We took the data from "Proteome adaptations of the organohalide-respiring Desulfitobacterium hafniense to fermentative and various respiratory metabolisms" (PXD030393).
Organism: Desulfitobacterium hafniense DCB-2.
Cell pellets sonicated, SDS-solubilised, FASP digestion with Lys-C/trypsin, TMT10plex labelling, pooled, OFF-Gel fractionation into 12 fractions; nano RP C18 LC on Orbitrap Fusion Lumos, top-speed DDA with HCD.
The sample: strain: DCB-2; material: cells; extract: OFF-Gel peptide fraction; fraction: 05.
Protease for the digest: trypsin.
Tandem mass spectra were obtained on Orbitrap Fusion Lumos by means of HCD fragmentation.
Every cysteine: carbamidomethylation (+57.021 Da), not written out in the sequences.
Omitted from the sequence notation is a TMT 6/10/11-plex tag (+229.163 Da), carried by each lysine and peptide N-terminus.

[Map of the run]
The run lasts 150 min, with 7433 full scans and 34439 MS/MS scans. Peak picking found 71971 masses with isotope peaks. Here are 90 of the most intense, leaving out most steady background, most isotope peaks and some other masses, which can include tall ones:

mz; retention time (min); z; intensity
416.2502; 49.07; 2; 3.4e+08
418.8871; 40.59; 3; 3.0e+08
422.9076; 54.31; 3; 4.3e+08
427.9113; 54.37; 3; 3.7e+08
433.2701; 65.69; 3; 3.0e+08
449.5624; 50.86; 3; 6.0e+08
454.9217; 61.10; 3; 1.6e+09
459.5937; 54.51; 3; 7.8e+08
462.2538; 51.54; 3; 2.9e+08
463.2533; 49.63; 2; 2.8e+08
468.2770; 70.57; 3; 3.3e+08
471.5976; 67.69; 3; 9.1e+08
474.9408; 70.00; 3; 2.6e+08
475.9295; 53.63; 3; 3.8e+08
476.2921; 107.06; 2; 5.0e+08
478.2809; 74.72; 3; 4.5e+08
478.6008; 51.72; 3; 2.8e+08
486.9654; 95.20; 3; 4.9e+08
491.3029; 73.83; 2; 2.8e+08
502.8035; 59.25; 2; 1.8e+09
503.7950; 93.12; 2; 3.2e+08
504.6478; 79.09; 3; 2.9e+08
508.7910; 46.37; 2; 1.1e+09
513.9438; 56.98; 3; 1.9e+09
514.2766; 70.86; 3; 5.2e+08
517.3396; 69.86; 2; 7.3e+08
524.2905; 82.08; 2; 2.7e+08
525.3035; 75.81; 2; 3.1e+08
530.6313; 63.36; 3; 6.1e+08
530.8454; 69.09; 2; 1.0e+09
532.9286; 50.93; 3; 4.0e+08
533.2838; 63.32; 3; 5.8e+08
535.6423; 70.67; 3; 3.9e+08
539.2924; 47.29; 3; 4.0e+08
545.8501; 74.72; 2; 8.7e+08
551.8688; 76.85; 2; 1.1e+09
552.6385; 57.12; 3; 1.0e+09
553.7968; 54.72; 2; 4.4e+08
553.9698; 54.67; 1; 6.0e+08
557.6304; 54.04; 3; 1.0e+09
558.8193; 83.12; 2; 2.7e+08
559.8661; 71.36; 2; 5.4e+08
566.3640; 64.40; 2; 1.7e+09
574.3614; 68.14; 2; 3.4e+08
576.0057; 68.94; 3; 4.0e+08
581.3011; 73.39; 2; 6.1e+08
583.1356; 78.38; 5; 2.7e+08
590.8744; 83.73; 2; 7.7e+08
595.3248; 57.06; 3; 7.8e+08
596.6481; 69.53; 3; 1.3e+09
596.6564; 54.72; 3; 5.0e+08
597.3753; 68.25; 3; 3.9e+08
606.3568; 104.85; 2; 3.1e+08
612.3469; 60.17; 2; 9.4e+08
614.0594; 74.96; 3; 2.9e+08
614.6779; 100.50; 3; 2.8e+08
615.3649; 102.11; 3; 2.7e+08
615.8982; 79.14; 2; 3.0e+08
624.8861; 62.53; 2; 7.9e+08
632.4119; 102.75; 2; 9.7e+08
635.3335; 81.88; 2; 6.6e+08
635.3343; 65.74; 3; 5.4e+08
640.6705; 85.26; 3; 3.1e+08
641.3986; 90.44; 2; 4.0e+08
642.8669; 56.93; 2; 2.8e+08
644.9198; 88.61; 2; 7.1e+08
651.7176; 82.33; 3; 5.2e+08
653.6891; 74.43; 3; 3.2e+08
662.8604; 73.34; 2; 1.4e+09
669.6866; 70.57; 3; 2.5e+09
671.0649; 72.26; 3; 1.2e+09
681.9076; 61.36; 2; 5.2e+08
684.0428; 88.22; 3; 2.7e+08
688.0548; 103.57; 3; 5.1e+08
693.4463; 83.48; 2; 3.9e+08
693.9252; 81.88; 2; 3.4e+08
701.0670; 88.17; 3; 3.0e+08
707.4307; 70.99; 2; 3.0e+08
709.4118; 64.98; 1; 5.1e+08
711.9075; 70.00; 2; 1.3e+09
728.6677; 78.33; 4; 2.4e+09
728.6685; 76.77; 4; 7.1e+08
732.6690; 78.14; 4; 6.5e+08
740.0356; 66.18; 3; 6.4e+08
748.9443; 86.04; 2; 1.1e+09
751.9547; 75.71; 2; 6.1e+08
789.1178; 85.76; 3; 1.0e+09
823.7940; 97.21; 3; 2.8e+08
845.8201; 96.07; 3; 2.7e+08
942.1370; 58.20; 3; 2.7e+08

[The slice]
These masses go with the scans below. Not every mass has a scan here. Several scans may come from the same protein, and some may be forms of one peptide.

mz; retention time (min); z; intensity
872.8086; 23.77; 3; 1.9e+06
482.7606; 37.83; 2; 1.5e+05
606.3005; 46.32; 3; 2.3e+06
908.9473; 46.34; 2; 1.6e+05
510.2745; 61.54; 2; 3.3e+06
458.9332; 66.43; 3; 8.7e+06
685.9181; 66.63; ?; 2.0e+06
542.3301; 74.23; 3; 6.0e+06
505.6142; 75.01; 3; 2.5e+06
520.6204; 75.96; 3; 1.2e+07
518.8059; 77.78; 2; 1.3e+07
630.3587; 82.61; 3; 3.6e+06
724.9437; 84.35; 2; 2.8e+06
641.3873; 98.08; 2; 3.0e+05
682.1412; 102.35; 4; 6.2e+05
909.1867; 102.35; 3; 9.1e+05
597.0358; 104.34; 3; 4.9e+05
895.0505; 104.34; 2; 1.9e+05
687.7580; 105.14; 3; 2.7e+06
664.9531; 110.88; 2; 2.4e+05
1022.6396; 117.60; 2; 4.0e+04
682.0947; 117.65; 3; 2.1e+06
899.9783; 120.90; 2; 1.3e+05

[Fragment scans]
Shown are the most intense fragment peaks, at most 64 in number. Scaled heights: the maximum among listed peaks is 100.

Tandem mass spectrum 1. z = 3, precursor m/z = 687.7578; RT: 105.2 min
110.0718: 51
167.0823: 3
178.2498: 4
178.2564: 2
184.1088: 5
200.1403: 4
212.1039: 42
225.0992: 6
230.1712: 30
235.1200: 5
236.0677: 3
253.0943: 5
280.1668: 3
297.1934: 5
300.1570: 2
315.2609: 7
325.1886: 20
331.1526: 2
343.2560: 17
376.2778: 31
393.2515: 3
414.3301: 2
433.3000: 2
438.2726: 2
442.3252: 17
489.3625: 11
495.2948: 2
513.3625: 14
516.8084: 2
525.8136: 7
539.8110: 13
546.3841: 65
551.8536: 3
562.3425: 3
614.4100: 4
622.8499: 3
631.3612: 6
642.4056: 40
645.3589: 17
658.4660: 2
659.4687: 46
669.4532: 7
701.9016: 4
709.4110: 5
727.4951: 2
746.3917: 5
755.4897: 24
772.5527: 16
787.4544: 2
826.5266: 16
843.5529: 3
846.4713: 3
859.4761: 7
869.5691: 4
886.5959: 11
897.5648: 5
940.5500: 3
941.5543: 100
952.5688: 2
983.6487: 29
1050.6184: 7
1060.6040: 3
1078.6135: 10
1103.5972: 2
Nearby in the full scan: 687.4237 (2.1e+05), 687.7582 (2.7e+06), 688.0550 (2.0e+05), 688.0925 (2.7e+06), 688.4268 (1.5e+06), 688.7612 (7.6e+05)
Ions assigned: 376.2778: y1, 489.3625: y2, 546.3841: y3, 659.4687: y4, 772.5527: y5, 886.5959: y6, 983.6487: y7, 343.2560: b1, 442.3252: b2, 513.3625: b3, 642.4056: b4, 755.4897: b5, 826.5266: b6, 941.5543: b7, 1078.6135: b8, 539.8110: b8++, 645.3589: b10++, 701.9016: b11++, 869.5691: y6-NH3, 1060.6040: b8-H2O, 315.2609: a1, 414.3301: a2, 614.4100: a4, 727.4951: a5, 1050.6184: a8, 184.1088: internal PN-CO, 212.1039: internal PN, 225.0992: internal DH-CO, 235.1200: internal HP, 253.0943: internal DH, 300.1570: internal VAE, 325.1886: internal PNI, 438.2726: internal PNII, 495.2948: internal PNIIG, 110.0718: imm(H), 230.1712: whole tag
Ranked matches:
1) LVAELADHPNIIGIK (0.99)
Protein: Dihydrodipicolinate synthetase (Dhaf_1978, B8FRA3)
Apparently also in the isolation window: VGGDSTLPFLHFEGK/3 at m/z 688.06, with 433.3000: y2, 562.3425: y3, 709.4110: y4, 746.3917: b6, 846.4713: y5, 859.4761: b7, 1103.5972: b9

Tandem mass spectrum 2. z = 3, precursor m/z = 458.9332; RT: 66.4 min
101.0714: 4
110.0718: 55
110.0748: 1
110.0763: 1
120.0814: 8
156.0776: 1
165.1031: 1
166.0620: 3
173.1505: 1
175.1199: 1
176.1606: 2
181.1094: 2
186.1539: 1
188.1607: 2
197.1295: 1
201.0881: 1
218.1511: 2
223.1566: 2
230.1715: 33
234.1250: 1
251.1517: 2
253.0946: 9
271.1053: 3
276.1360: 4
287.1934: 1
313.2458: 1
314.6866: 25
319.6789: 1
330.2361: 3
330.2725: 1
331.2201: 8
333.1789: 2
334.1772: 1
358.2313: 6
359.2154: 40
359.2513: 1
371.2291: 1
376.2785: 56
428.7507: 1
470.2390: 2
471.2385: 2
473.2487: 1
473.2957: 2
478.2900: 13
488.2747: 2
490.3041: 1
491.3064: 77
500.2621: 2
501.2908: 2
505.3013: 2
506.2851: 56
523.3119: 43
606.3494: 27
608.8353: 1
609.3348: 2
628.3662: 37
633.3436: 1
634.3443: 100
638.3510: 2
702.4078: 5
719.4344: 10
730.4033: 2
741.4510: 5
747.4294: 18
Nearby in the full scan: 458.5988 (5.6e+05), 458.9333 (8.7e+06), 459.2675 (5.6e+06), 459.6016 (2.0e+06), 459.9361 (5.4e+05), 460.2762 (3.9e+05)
Ions assigned: 376.2785: y1, 491.3064: y2, 628.3662: y3, 314.6866: y3++, 741.4510: y4, 371.2291: y4++, 359.2154: b1, 506.2851: b2, 634.3443: b3, 747.4294: b4, 500.2621: b6++, 359.2513: y1-NH3, 473.2957: y2-H2O, 488.2747: b2-H2O, 730.4033: b4-NH3, 331.2201: a1, 478.2900: a2, 606.3494: a3, 719.4344: a4, 223.1566: internal IH-CO, 251.1517: internal IH, 253.0946: internal HD, 276.1360: internal FQ, 101.0714: imm(Q), 110.0718: imm(H), 120.0814: imm(F), 230.1715: whole tag
Ranked matches:
1) EFQIHDK (0.99)
Protein: ATP-dependent helicase/nuclease subunit A (addA, B8FXD7)

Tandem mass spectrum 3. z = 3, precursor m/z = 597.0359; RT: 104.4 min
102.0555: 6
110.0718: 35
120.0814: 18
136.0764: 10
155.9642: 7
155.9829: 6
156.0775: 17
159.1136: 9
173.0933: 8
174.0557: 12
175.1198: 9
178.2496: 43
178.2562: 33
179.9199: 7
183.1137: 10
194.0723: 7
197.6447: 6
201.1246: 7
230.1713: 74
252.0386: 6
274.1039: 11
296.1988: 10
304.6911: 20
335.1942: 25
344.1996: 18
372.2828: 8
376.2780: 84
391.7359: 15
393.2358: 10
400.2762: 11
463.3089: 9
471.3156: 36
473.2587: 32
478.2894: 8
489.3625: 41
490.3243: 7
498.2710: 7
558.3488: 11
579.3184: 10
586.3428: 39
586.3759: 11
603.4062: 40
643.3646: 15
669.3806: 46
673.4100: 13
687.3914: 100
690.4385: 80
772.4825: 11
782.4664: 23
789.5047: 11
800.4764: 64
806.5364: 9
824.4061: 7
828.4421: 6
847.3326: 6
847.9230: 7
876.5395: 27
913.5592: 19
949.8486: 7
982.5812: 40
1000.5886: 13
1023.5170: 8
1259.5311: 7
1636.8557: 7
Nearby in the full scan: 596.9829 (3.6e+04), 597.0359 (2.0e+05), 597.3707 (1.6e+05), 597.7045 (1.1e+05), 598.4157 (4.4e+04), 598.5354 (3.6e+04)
Ions assigned: 376.2780: y1, 489.3625: y2, 603.4062: y3, 690.4385: y4, 789.5047: y5, 876.5395: y6, 473.2587: b2, 586.3428: b3, 687.3914: b4, 800.4764: b5, 913.5592: b6, 1000.5886: b7, 586.3759: y3-NH3, 673.4100: y4-NH3, 772.4825: y5-NH3, 669.3806: b4-H2O, 782.4664: b5-H2O, 982.5812: b7-H2O, 558.3488: a3, 183.1137: internal LS-H2O, 201.1246: internal LS, 230.1713: whole tag
Ranked matches:
1) DQITILSVSNLK (0.99)
Protein: Glycosyl transferase group 1 (Dhaf_4495, B8FWJ8)

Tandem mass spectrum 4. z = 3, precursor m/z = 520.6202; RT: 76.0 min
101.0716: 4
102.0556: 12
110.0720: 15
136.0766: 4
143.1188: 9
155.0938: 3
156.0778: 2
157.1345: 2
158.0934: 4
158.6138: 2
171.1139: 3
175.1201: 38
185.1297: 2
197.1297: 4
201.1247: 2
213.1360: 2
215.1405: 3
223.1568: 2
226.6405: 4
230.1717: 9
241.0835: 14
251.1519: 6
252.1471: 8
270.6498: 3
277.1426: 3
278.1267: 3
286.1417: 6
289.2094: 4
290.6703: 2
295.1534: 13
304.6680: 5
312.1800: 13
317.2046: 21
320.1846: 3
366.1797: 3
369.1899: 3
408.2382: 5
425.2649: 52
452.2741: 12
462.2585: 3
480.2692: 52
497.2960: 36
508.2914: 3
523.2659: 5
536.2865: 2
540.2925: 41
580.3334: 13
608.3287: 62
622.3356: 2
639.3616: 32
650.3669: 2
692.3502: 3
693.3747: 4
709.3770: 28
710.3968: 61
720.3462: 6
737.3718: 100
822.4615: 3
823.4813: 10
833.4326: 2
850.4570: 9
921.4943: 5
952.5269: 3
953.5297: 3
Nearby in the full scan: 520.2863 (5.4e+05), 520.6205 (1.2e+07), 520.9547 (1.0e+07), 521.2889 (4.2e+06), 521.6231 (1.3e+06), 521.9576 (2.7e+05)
Ions assigned: 175.1201: y1, 312.1800: y2, 425.2649: y3, 213.1360: y3++, 540.2925: y4, 270.6498: y4++, 639.3616: y5, 320.1846: y5++, 710.3968: y6, 823.4813: y7, 952.5269: y8, 622.3356: y10++, 317.2046: b1, 480.2692: b2, 608.3287: b3, 737.3718: b4, 850.4570: b5, 921.4943: b6, 693.3747: b10++, 158.0934: y1-NH3, 295.1534: y2-NH3, 408.2382: y3-NH3, 523.2659: y4-NH3, 462.2585: b2-H2O, 720.3462: b4-NH3, 833.4326: b5-NH3, 289.2094: a1, 452.2741: a2, 580.3334: a3, 709.3770: a4, 822.4615: a5, 143.1188: internal AV-CO, 157.1345: internal IA-CO, 171.1139: internal AV, 185.1297: internal IA, 223.1568: internal LH-CO, 251.1519: internal LH, 286.1417: internal AVD, 366.1797: internal DLH, 101.0716: imm(Q), 102.0556: imm(E), 110.0720: imm(H), 136.0766: imm(Y), 230.1717: whole tag, 953.5297: y8 iso1
Ranked matches:
1) SYQEIAVDLHR (0.99)
Protein: RNA polymerase, sigma-24 subunit, ECF subfamily (Dhaf_0402, B8G1U6)

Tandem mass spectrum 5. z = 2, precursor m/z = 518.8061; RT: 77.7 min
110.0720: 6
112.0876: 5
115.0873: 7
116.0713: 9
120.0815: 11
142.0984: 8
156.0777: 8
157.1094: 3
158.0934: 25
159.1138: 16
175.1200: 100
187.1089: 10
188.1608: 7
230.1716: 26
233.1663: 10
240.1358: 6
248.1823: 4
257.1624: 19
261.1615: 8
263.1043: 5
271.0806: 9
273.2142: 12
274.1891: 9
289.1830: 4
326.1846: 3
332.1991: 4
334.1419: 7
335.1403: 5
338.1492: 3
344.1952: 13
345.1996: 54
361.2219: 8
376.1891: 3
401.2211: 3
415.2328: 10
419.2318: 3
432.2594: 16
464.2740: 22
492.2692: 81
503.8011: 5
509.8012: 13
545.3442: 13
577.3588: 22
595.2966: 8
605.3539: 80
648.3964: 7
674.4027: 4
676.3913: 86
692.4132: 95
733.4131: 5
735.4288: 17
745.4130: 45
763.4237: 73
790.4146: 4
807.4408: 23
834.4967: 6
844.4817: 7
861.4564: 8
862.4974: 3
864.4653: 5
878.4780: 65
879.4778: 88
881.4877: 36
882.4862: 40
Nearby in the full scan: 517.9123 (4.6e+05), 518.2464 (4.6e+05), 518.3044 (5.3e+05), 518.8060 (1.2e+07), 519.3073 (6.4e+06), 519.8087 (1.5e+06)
Ions assigned: 175.1200: y1, 274.1891: y2, 361.2219: y3, 432.2594: y4, 545.3442: y5, 692.4132: y6, 345.1996: b1, 492.2692: b2, 605.3539: b3, 676.3913: b4, 763.4237: b5, 862.4974: b6, 157.1094: y1-H2O, 158.0934: y1-NH3, 257.1624: y2-NH3, 344.1952: y3-NH3, 415.2328: y4-NH3, 674.4027: y6-H2O, 745.4130: b5-H2O, 844.4817: b6-H2O, 464.2740: a2, 577.3588: a3, 648.3964: a4, 735.4288: a5, 834.4967: a6, 509.8012: parent-H2O++, 159.1138: internal SV-CO, 187.1089: internal SV, 233.1663: internal FI-CO, 261.1615: internal FI, 332.1991: internal FIA, 419.2318: internal FIAS, 112.0876: imm(R-NH3), 120.0815: imm(F), 230.1716: whole tag
Ranked matches:
1) DFIASVR (0.99)
Protein: Transcription termination/antitermination protein NusG (nusG, B8G1U9)

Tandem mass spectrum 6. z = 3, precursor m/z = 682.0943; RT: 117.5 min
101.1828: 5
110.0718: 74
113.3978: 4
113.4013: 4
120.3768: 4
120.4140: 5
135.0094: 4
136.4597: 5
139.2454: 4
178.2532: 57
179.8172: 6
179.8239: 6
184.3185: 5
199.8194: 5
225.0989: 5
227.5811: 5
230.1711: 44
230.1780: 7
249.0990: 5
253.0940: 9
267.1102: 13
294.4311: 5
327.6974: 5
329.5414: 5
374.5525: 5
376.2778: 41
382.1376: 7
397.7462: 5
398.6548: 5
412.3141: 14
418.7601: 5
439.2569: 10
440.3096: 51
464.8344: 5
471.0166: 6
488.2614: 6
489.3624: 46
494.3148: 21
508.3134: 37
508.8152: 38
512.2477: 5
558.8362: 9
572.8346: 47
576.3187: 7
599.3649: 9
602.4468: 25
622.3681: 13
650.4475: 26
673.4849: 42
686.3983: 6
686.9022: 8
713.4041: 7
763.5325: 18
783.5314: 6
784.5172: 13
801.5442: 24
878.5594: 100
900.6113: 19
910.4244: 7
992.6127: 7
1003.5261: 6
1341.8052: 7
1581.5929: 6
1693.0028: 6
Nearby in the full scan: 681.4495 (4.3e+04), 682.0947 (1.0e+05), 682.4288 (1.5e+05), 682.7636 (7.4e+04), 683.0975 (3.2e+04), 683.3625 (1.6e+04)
Ions assigned: 376.2778: y1, 489.3624: y2, 602.4468: y3, 673.4849: y4, 801.5442: y5, 900.6113: y6, 440.3096: b2, 650.4475: b4, 763.5325: b5, 878.5594: b6, 508.3134: b7++, 572.8346: b8++, 622.3681: b9++, 686.3983: b10++, 784.5172: y5-NH3, 713.4041: b11-NH3++, 412.3141: a2, 225.0989: internal DH-CO, 249.0990: internal HE-H2O, 253.0940: internal DH, 267.1102: internal HE, 382.1376: internal DHE, 439.2569: internal PLLD, 576.3187: internal PLLDH, 110.0718: imm(H), 230.1711: whole tag, 508.8152: b7++ iso1, 686.9022: b10++ iso1
Ranked matches:
1) PIPLLDHEVQAILK (0.99)
Protein: Transcription termination/antitermination protein NusG (nusG, B8G1U9)

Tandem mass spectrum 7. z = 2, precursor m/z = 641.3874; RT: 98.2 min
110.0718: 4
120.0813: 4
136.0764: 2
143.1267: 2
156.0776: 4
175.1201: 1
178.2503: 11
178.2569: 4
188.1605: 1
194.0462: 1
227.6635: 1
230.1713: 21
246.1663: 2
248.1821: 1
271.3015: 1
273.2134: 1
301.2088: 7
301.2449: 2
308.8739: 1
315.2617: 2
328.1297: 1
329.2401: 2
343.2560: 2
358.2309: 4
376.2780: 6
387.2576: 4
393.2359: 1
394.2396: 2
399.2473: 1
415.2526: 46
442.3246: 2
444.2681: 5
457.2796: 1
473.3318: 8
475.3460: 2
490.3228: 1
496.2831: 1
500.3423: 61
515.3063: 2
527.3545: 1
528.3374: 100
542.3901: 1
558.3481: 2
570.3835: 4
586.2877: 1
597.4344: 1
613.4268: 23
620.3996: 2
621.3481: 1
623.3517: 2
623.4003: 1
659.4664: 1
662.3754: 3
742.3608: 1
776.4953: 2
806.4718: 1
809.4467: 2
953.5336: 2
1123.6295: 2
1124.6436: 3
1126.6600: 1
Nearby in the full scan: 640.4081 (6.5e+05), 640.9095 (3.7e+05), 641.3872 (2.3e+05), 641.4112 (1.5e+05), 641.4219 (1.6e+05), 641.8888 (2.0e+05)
Ions assigned: 376.2780: y1, 473.3318: y2, 620.3996: y3, 953.5336: y6, 329.2401: b1, 444.2681: b2, 515.3063: b3, 662.3754: b4, 809.4467: b5, 301.2449: a1, 120.0813: imm(F), 230.1713: whole tag
Ranked matches:
1) VDAFFPK (0.90)
Protein: ATP-dependent helicase/nuclease subunit A (addA, B8FXD7)

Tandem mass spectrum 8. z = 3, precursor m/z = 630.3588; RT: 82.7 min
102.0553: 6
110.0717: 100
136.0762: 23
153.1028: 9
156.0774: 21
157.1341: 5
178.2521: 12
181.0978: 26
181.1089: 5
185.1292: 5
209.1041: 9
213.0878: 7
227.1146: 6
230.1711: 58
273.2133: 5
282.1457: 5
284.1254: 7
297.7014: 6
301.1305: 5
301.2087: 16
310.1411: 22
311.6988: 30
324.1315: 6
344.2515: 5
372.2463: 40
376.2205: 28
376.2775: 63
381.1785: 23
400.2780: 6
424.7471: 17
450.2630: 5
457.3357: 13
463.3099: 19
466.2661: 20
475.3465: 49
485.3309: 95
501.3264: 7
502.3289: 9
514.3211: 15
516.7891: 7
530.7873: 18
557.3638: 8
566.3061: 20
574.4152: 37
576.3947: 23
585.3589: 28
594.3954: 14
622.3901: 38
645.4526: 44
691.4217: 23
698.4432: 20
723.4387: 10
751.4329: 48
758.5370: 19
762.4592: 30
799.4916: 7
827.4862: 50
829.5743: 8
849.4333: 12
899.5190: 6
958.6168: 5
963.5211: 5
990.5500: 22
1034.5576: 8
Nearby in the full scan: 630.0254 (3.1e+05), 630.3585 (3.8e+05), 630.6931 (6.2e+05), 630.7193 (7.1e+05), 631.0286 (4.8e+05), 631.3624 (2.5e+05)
Ions assigned: 376.2775: y1, 463.3099: y2, 576.3947: y3, 691.4217: y4, 762.4592: y5, 899.5190: y6, 450.2630: y6++, 400.2780: b2, 514.3211: b3, 585.3589: b4, 698.4432: b5, 827.4862: b6, 990.5500: b7, 557.3638: a4, 799.4916: a6, 324.1315: internal HAD, 102.0553: imm(E), 110.0717: imm(H), 136.0762: imm(Y), 230.1711: whole tag
Ranked matches:
1) GINALEYHADLSK (0.99)
Protein: DNA 3'-5' helicase (Dhaf_0673, B8FVV2)

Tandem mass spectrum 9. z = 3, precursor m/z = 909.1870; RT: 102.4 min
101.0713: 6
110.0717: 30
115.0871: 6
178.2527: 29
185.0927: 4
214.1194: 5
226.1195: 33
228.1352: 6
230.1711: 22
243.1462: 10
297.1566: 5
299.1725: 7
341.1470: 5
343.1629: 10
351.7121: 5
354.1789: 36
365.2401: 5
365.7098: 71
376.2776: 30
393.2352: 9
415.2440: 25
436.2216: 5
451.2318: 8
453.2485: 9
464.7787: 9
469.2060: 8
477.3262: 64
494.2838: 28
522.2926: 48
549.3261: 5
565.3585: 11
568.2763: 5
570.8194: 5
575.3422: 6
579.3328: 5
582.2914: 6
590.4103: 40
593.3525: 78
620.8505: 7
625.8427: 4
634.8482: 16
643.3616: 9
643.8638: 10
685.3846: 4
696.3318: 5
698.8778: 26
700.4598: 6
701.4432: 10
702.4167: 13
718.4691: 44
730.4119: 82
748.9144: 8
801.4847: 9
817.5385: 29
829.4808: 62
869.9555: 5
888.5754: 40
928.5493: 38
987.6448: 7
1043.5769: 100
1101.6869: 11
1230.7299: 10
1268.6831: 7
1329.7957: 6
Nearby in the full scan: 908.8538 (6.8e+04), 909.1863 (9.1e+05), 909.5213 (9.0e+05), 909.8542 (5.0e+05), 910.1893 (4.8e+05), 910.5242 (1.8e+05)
Ions assigned: 376.2776: y1, 477.3262: y2, 590.4103: y3, 718.4691: y4, 817.5385: y5, 888.5754: y6, 987.6448: y7, 1101.6869: y8, 1230.7299: y9, 1329.7957: y10, 393.2352: b1, 494.2838: b2, 593.3525: b3, 730.4119: b4, 365.7098: b4++, 829.4808: b5, 415.2440: b5++, 928.5493: b6, 464.7787: b6++, 1043.5769: b7, 522.2926: b7++, 570.8194: b8++, 1268.6831: b9, 634.8482: b9++, 698.8778: b10++, 869.9555: b13++, 700.4598: y4-H2O, 701.4432: y4-NH3, 575.3422: b3-H2O, 625.8427: b9-H2O++, 365.2401: a1, 565.3585: a3, 702.4167: a4, 801.4847: a5, 214.1194: internal NV, 226.1195: internal PQ, 228.1352: internal QV, 299.1725: internal AVQ, 341.1470: internal DPQ, 343.1629: internal VEN, 354.1789: internal PQQ, 451.2318: internal HVVD, 453.2485: internal PQQV, 469.2060: internal DPQQ, 582.2914: internal PQQVE, 696.3318: internal PQQVEN, 101.0713: imm(Q), 110.0717: imm(H), 230.1711: whole tag
Ranked matches:
1) YTVHVVDPQQVENVAVQITK (0.99)
Protein: Cell division protein FtsX (Dhaf_4741, B8FYY4)

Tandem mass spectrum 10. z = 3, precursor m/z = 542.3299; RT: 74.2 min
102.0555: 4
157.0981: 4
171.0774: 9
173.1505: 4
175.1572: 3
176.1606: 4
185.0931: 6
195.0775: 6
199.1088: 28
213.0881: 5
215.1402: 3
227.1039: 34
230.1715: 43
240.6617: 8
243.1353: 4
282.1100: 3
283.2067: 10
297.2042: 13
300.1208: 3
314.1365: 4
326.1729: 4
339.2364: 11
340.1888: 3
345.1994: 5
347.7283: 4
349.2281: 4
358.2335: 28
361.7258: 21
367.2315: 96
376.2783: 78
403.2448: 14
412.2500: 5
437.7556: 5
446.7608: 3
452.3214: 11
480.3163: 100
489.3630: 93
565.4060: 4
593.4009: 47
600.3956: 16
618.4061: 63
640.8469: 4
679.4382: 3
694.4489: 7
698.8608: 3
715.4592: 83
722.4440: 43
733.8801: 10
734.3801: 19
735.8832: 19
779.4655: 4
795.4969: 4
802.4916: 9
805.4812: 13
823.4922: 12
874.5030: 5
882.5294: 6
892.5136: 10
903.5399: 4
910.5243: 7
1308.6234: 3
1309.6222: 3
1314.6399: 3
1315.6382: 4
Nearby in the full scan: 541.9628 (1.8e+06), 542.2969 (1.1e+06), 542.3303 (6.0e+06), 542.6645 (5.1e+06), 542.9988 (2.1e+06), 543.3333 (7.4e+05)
Ions assigned: 376.2783: y1, 489.3630: y2, 618.4061: y3, 715.4592: y4, 358.2335: y4++, 802.4916: y5, 903.5399: y6, 367.2315: b1, 480.3163: b2, 240.6617: b2++, 593.4009: b3, 297.2042: b3++, 722.4440: b4, 361.7258: b4++, 823.4922: b5, 412.2500: b5++, 910.5243: b6, 600.3956: y3-H2O, 349.2281: y4-H2O++, 805.4812: b5-H2O, 403.2448: b5-H2O++, 892.5136: b6-H2O, 446.7608: b6-H2O++, 339.2364: a1, 452.3214: a2, 565.4060: a3, 694.4489: a4, 795.4969: a5, 882.5294: a6, 157.0981: internal SP-CO, 185.0931: internal SP, 199.1088: internal PE-CO, 215.1402: internal LE-CO, 227.1039: internal PE, 243.1353: internal LE, 314.1365: internal SPE, 340.1888: internal PEI, 102.0555: imm(E), 230.1715: whole tag
Ranked matches:
1) HILETSPEIK (0.99)
Protein: ATP-dependent helicase/nuclease subunit A (addA, B8FXD7)

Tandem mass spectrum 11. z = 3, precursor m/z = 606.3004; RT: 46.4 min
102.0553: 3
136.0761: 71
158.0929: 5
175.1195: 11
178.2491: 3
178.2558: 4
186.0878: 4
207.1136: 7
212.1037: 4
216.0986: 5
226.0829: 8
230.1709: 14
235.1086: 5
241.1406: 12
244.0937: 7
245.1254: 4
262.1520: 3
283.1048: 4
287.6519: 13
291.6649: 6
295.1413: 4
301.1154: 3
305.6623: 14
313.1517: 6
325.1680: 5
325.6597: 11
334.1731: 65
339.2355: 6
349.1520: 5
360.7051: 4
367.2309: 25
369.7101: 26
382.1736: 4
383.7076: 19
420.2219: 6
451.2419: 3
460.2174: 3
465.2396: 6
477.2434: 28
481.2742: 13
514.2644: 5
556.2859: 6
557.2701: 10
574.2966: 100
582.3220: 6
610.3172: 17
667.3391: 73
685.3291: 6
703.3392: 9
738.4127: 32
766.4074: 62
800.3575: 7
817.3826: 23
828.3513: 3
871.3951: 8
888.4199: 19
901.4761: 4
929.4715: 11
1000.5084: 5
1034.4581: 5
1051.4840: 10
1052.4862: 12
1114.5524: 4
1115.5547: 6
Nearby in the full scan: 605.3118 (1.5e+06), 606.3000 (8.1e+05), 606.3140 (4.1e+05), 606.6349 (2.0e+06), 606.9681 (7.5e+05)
Ions assigned: 175.1195: y1, 262.1520: y2, 420.2219: y4, 477.2434: y5, 574.2966: y6, 287.6519: y6++, 703.3392: y7, 817.3826: y8, 888.4199: y9, 1051.4840: y10, 367.2309: b1, 481.2742: b2, 241.1406: b2++, 610.3172: b3, 305.6623: b3++, 667.3391: b4, 334.1731: b4++, 766.4074: b5, 383.7076: b5++, 929.4715: b6, 465.2396: b6++, 1000.5084: b7, 1114.5524: b8, 158.0929: y1-NH3, 245.1254: y2-NH3, 460.2174: y5-NH3, 556.2859: y6-H2O, 557.2701: y6-NH3, 685.3291: y7-H2O, 800.3575: y8-NH3, 871.3951: y9-NH3, 1034.4581: y10-NH3, 325.1680: b4-H2O++, 325.6597: b4-NH3++, 339.2355: a1, 582.3220: a3, 738.4127: a5, 901.4761: a6, 186.0878: internal AN, 207.1136: internal YA-CO, 212.1037: internal PGG, 216.0986: internal GGT, 226.0829: internal NE-H2O, 235.1086: internal YA, 244.0937: internal NE, 283.1048: internal NEG-H2O, 301.1154: internal NEG, 313.1517: internal PGGT, 349.1520: internal YAN, 102.0553: imm(E), 136.0761: imm(Y), 230.1709: whole tag, 1052.4862: y10 iso1
Ranked matches:
1) HNEGVYANEPGGTSR (0.99)
Protein: Prepilin-type N-terminal cleavage/methylation domain-containing protein (Dhaf_3551, B8FQA8)

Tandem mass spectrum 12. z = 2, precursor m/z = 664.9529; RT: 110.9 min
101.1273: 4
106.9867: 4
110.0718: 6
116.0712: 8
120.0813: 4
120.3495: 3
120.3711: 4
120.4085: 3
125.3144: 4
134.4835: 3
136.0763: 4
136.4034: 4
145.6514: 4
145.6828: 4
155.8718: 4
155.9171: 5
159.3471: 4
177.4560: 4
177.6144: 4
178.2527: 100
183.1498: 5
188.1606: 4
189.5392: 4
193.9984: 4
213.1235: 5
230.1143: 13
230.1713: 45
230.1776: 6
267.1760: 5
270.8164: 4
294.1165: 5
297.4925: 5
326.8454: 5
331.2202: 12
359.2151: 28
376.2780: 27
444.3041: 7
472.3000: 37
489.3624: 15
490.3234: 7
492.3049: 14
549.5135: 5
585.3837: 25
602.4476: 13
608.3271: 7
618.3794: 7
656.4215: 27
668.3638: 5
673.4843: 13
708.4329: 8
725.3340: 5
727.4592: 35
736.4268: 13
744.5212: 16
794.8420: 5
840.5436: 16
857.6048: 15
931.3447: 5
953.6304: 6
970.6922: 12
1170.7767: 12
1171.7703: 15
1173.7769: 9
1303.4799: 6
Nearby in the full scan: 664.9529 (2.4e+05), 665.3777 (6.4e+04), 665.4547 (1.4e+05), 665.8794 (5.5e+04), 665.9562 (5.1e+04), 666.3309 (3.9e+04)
Ions assigned: 376.2780: y1, 489.3624: y2, 602.4476: y3, 673.4843: y4, 744.5212: y5, 857.6048: y6, 970.6922: y7, 359.2151: b1, 472.3000: b2, 585.3837: b3, 656.4215: b4, 727.4592: b5, 840.5436: b6, 953.6304: b7, 331.2202: a1, 444.3041: a2, 230.1713: whole tag
Ranked matches:
1) ELLAAIIK (0.99)
Protein: Dihydrodipicolinate synthetase (Dhaf_1978, B8FRA3)

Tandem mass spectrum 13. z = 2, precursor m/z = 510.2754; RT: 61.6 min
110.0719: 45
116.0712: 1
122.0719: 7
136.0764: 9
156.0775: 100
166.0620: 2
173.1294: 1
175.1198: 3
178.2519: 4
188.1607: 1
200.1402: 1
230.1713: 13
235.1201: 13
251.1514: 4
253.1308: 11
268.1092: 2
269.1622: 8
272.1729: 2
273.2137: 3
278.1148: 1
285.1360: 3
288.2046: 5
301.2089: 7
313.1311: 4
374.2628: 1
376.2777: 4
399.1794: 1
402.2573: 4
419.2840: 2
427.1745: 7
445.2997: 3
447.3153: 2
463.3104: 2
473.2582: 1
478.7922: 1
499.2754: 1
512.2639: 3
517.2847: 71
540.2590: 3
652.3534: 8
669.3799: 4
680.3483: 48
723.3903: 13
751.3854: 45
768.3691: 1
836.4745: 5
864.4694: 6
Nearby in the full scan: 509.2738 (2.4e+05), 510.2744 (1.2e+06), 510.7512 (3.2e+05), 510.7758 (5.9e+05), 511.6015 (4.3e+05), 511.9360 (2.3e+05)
Ions assigned: 156.0775: y1, 269.1622: y2, 301.2089: b1, 402.2573: b2, 517.2847: b3, 680.3483: b4, 751.3854: b5, 864.4694: b6, 251.1514: y2-H2O, 499.2754: b3-H2O, 273.2137: a1, 374.2628: a2, 652.3534: a4, 723.3903: a5, 836.4745: a6, 110.0719: imm(H), 136.0764: imm(Y), 230.1713: whole tag
Ranked matches:
1) ATDYALH (0.99)
Protein: Transcriptional regulator, BadM/Rrf2 family (Dhaf_0818, B8FWZ5)

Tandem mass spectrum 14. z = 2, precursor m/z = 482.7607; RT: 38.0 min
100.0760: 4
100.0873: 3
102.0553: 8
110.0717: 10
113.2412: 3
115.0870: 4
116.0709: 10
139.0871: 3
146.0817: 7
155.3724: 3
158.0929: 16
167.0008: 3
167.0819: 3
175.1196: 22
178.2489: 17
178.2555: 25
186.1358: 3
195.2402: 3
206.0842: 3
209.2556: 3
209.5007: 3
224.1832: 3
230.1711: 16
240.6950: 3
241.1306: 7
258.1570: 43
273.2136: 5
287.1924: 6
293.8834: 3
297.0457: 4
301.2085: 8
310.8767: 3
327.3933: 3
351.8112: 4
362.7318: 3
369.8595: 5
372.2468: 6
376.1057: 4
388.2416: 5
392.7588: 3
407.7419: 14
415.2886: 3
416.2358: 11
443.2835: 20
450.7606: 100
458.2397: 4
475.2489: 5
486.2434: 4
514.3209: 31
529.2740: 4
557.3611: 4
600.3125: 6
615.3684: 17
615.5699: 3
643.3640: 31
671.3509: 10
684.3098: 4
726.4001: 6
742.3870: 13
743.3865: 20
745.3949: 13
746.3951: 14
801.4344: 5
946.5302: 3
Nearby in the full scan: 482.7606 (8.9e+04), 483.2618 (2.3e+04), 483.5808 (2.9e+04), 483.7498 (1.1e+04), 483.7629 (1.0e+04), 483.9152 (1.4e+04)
Ions assigned: 175.1196: y1, 301.2085: b1, 372.2468: b2, 443.2835: b3, 514.3209: b4, 643.3640: b5, 158.0929: y1-NH3, 258.1570: y2-CH4SO, 458.2397: y4-CH4SO, 529.2740: y5-CH4SO, 600.3125: y6-CH4SO, 726.4001: b6-CH4SO, 273.2136: a1, 415.2886: a3, 615.3684: a5, 450.7606: parent-CH4SO++, 102.0553: imm(E), 230.1711: whole tag
Ranked matches:
1) AAAAEM(ox)R (0.98)
Protein: ATP-dependent helicase/nuclease subunit A (addA, B8FXD7)

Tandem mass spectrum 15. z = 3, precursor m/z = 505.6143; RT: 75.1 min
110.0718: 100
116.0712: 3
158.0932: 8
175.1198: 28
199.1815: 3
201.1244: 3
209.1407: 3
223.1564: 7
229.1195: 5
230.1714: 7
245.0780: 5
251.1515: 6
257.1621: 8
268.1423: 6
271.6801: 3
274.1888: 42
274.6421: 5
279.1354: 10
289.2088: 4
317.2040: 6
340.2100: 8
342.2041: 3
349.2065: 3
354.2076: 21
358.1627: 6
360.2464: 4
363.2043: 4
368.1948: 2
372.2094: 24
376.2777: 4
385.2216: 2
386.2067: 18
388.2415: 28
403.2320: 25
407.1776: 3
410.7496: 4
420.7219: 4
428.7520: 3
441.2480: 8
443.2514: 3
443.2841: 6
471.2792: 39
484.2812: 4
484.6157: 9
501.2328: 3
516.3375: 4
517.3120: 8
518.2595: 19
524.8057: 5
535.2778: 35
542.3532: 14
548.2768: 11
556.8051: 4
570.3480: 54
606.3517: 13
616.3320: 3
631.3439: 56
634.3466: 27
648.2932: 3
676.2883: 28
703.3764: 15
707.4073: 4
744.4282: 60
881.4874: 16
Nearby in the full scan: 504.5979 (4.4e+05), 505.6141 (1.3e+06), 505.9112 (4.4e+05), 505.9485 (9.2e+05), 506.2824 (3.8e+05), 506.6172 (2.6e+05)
Ions assigned: 175.1198: y1, 274.1888: y2, 403.2320: y3, 518.2595: y4, 631.3439: y5, 744.4282: y6, 881.4874: y7, 441.2480: y7++, 317.2040: b1, 388.2415: b2, 535.2778: b3, 634.3466: b4, 386.2067: b5++, 556.8051: b8++, 158.0932: y1-NH3, 257.1621: y2-NH3, 385.2216: y3-H2O, 501.2328: y4-NH3, 471.2792: b3-CH4SO, 570.3480: b4-CH4SO, 616.3320: b4-H2O, 707.4073: b5-CH4SO, 289.2088: a1, 360.2464: a2, 606.3517: a4, 484.2812: parent-CH4SO+++, 201.1244: internal LD-CO, 223.1564: internal HL-CO, 229.1195: internal LD, 245.0780: internal DE, 251.1515: internal HL, 342.2041: internal LLD, 358.1627: internal LDE, 110.0718: imm(H), 230.1714: whole tag
Ranked matches:
1) SAM(ox)VHLLDEVR (0.99)
Protein: Prepilin-type N-terminal cleavage/methylation domain-containing protein (Dhaf_3551, B8FQA8)

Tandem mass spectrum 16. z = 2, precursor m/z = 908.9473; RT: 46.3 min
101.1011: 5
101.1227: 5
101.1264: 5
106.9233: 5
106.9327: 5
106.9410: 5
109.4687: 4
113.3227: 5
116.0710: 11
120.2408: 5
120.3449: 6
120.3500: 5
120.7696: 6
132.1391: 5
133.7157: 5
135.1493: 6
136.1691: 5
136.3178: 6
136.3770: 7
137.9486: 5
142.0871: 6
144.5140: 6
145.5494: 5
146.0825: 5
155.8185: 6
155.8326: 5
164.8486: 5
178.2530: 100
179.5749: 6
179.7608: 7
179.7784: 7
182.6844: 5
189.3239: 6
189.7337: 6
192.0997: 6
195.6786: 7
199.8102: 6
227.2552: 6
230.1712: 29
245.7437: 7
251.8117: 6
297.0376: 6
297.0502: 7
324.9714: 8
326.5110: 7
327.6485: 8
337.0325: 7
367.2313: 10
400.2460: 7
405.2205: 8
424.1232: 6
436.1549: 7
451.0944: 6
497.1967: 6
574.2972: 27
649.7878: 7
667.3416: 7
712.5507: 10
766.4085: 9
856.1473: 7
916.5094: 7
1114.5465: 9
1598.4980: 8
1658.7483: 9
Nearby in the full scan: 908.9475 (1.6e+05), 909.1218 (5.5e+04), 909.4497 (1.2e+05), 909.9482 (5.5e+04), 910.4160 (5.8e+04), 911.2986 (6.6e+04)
The same neutral mass as scan 11, in a different charge state and at about the same time. The peaks in common include scan 11's b1, b4, b5, b8 and y6.
Ions assigned: 574.2972: y6, 367.2313: b1, 667.3416: b4, 766.4085: b5, 1114.5465: b8, 230.1712: whole tag
Ranked matches:
1) HNEGVYANEPGGTSR (0.90)
Protein: Prepilin-type N-terminal cleavage/methylation domain-containing protein (Dhaf_3551, B8FQA8)

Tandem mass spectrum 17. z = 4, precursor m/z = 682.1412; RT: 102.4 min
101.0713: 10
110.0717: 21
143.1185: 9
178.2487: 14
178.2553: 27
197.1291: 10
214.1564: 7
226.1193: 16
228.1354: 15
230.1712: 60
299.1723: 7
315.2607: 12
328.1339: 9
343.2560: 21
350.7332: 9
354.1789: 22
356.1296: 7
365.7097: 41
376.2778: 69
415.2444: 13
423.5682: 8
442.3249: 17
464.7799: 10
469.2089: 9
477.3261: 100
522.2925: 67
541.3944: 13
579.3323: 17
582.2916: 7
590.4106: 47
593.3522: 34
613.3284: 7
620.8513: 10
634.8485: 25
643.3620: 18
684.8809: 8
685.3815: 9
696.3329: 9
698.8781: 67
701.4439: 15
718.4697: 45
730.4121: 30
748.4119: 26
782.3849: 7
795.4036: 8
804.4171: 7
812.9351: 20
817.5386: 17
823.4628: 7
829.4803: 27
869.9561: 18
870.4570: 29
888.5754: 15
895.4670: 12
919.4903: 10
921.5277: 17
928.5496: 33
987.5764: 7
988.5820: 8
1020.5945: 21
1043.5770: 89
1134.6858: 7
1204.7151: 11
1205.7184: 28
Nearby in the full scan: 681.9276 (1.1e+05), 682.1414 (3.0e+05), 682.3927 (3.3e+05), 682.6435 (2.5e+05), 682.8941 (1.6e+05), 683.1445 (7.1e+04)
The same neutral mass as scan 9, in a different charge state and at about the same time. Recurring here: that scan's b10++, b13++, y1, y2, y3, y4, y5 and y6.
Ions assigned: 376.2778: y1, 477.3261: y2, 590.4106: y3, 718.4697: y4, 817.5386: y5, 888.5754: y6, 593.3522: b3, 730.4121: b4, 365.7097: b4++, 829.4803: b5, 415.2444: b5++, 928.5496: b6, 464.7799: b6++, 1043.5770: b7, 522.2925: b7++, 634.8485: b9++, 698.8781: b10++, 748.4119: b11++, 812.9351: b12++, 869.9561: b13++, 919.4903: b14++, 701.4439: y4-NH3, 350.7332: y4-H2O++, 804.4171: b12-NH3++, 226.1193: internal PQ, 228.1354: internal QV, 299.1723: internal AVQ, 354.1789: internal PQQ, 469.2089: internal DPQQ, 582.2916: internal PQQVE, 696.3329: internal PQQVEN, 101.0713: imm(Q), 110.0717: imm(H), 230.1712: whole tag, 870.4570: b13++ iso1
Ranked matches:
1) YTVHVVDPQQVENVAVQITK (0.99)
Protein: Cell division protein FtsX (Dhaf_4741, B8FYY4)

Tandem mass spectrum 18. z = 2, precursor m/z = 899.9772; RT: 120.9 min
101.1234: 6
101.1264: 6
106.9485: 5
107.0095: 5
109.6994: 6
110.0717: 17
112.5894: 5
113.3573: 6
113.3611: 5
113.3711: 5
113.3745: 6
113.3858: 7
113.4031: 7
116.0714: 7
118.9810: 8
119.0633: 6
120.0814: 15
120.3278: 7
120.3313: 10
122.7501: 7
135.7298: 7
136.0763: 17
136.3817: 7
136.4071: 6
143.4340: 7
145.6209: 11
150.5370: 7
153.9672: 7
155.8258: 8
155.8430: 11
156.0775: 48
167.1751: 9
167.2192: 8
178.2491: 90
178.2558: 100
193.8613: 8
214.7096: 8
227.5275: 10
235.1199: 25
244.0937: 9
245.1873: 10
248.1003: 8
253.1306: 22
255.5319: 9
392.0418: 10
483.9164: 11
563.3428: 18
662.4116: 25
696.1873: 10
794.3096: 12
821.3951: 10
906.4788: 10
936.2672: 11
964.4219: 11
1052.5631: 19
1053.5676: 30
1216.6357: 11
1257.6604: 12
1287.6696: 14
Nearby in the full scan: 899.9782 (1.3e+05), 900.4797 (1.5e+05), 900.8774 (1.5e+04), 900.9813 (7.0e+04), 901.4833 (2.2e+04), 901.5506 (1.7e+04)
Ions assigned: 156.0775: y1, 253.1306: y2, 563.3428: b3, 662.4116: b4, 1052.5631: b7, 235.1199: y2-H2O, 110.0717: imm(H), 120.0814: imm(F), 136.0763: imm(Y)
Ranked matches:
1) IGYVFQDYALFPH (0.80)
2) another sequence or form (0.20)
Protein: ABC transporter related (Dhaf_4558, B8FWR1), if the peptide is right

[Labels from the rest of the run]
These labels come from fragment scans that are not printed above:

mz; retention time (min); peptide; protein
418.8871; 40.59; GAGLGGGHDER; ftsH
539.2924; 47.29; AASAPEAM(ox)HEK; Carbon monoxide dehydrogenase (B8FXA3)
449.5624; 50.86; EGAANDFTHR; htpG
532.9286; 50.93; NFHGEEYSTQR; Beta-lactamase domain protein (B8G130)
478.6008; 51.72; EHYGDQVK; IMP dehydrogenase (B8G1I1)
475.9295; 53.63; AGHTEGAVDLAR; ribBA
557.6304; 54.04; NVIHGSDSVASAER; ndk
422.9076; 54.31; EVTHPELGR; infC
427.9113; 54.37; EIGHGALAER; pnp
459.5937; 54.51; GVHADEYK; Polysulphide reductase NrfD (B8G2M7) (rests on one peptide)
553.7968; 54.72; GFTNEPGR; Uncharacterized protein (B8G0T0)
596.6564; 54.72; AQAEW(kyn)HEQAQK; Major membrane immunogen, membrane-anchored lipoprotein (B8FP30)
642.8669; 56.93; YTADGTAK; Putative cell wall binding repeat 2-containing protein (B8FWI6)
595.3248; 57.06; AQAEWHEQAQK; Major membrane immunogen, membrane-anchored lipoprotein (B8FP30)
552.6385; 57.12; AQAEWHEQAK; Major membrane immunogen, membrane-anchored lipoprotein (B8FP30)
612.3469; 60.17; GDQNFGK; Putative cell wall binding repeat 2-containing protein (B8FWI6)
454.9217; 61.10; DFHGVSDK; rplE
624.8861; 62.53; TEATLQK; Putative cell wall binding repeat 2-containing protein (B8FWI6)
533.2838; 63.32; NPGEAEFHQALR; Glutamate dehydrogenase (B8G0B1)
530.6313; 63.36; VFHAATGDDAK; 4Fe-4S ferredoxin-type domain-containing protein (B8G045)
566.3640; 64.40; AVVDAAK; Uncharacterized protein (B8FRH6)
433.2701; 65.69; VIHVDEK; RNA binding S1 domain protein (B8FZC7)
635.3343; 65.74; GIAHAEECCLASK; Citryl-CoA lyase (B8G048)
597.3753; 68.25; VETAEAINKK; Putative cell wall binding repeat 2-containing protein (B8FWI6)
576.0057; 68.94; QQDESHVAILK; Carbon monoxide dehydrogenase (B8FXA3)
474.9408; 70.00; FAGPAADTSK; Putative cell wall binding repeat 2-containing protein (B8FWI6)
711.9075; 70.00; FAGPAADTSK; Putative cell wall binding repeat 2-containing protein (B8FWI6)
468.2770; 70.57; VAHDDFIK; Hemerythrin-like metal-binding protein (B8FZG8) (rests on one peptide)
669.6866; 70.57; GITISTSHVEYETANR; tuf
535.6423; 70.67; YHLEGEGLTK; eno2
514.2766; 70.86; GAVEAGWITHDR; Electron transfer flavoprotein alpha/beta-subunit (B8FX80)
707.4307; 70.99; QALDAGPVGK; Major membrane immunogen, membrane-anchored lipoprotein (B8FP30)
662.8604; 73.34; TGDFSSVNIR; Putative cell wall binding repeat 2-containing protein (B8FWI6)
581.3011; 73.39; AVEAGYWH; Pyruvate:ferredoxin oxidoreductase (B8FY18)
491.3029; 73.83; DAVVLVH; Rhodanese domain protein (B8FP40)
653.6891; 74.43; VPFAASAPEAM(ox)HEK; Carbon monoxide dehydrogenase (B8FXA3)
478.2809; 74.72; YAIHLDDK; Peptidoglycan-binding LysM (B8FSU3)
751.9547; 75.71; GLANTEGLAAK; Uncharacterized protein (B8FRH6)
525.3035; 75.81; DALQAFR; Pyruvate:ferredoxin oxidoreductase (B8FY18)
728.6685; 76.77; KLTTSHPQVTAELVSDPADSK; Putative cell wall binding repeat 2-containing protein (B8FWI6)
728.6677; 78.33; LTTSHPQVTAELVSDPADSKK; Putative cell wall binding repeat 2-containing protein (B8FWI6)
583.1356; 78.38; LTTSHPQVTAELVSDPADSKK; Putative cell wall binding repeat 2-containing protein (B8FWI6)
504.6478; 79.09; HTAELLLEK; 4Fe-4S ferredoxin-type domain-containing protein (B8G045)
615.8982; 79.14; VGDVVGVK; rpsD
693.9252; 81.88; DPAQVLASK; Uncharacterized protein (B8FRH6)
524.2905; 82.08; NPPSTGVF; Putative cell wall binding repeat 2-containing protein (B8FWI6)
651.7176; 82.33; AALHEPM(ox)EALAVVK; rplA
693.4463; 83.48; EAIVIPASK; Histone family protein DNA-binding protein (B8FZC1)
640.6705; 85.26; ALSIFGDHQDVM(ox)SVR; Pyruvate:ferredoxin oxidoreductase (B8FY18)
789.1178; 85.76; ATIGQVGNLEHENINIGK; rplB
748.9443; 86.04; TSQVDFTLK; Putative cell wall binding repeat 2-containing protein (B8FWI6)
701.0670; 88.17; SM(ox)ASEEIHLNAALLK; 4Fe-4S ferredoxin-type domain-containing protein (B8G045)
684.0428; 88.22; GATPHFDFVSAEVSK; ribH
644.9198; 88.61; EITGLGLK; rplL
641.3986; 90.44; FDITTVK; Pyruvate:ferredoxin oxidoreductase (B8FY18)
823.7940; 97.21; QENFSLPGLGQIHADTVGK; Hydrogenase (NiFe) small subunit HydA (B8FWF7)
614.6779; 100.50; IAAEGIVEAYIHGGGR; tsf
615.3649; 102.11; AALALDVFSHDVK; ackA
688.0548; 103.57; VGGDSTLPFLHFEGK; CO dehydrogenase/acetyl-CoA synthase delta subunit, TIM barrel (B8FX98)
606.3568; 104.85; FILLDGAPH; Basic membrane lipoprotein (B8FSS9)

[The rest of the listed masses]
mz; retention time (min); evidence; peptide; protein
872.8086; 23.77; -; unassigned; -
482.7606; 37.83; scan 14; AAAAEM(ox)R; addA
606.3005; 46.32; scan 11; HNEGVYANEPGGTSR; Prepilin-type N-terminal cleavage/methylation domain-containing protein (B8FQA8)
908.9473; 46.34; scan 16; HNEGVYANEPGGTSR; Prepilin-type N-terminal cleavage/methylation domain-containing protein (B8FQA8)
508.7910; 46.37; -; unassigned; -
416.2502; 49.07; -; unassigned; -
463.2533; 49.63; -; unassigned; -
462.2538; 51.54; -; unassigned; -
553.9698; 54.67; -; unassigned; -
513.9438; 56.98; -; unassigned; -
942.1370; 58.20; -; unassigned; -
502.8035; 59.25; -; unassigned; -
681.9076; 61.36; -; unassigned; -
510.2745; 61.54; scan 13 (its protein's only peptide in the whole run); ATDYALH; Transcriptional regulator, BadM/Rrf2 family (B8FWZ5) (rests on one peptide)
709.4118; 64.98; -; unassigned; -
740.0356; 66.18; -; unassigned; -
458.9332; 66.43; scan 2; EFQIHDK; addA
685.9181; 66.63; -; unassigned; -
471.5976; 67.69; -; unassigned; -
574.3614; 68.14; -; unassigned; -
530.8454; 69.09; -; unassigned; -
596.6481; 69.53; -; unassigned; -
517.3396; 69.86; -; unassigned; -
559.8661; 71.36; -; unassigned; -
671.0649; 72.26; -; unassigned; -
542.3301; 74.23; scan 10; HILETSPEIK; addA
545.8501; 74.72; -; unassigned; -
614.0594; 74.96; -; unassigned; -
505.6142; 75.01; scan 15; SAM(ox)VHLLDEVR; Prepilin-type N-terminal cleavage/methylation domain-containing protein (B8FQA8)
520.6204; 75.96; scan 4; SYQEIAVDLHR; RNA polymerase, sigma-24 subunit, ECF subfamily (B8G1U6)
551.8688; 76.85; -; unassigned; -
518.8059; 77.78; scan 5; DFIASVR; nusG
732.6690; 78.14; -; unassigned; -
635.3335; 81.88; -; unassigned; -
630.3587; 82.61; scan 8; GINALEYHADLSK; DNA 3'-5' helicase (B8FVV2)
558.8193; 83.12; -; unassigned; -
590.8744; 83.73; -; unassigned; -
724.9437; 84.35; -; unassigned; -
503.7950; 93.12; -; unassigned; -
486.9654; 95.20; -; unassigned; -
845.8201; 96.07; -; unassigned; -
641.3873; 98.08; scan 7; VDAFFPK; addA
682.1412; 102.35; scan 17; YTVHVVDPQQVENVAVQITK; Cell division protein FtsX (B8FYY4)
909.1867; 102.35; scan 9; YTVHVVDPQQVENVAVQITK; Cell division protein FtsX (B8FYY4)
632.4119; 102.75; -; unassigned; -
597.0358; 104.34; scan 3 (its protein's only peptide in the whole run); DQITILSVSNLK; Glycosyl transferase group 1 (B8FWJ8) (rests on one peptide)
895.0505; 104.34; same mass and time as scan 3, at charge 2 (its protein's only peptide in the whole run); DQITILSVSNLK; Glycosyl transferase group 1 (B8FWJ8) (rests on one peptide)
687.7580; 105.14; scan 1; LVAELADHPNIIGIK; Dihydrodipicolinate synthetase (B8FRA3)
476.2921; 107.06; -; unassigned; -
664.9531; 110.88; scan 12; ELLAAIIK; Dihydrodipicolinate synthetase (B8FRA3)
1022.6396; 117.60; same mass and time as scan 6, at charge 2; PIPLLDHEVQAILK; nusG
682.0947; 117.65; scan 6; PIPLLDHEVQAILK; nusG
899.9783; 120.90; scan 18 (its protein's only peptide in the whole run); IGYVFQDYALFPH (uncertain); ABC transporter related (B8FWR1), if the peptide is right (rests on one peptide)

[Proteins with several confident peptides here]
- Scans 1 and 12: 2 peptides of Dihydrodipicolinate synthetase (Dhaf_1978, B8FRA3). These scans cover residues 150-164 and 282-289 of its 296 residues.
- Scans 2, 7, 10 and 14: 4 peptides of ATP-dependent helicase/nuclease subunit A (addA, B8FXD7). These scans cover residues 62-68, 616-622, 767-776 and 779-785 of its 1392 residues.
- Scans 5 and 6: 2 peptides of Transcription termination/antitermination protein NusG (nusG, B8G1U9). These scans cover residues 95-108 and 136-142 of its 175 residues.
- Scans 11, 15 and 16: 2 peptides of Prepilin-type N-terminal cleavage/methylation domain-containing protein (Dhaf_3551, B8FQA8). These scans cover residues 54-64 and 82-96 of its 184 residues.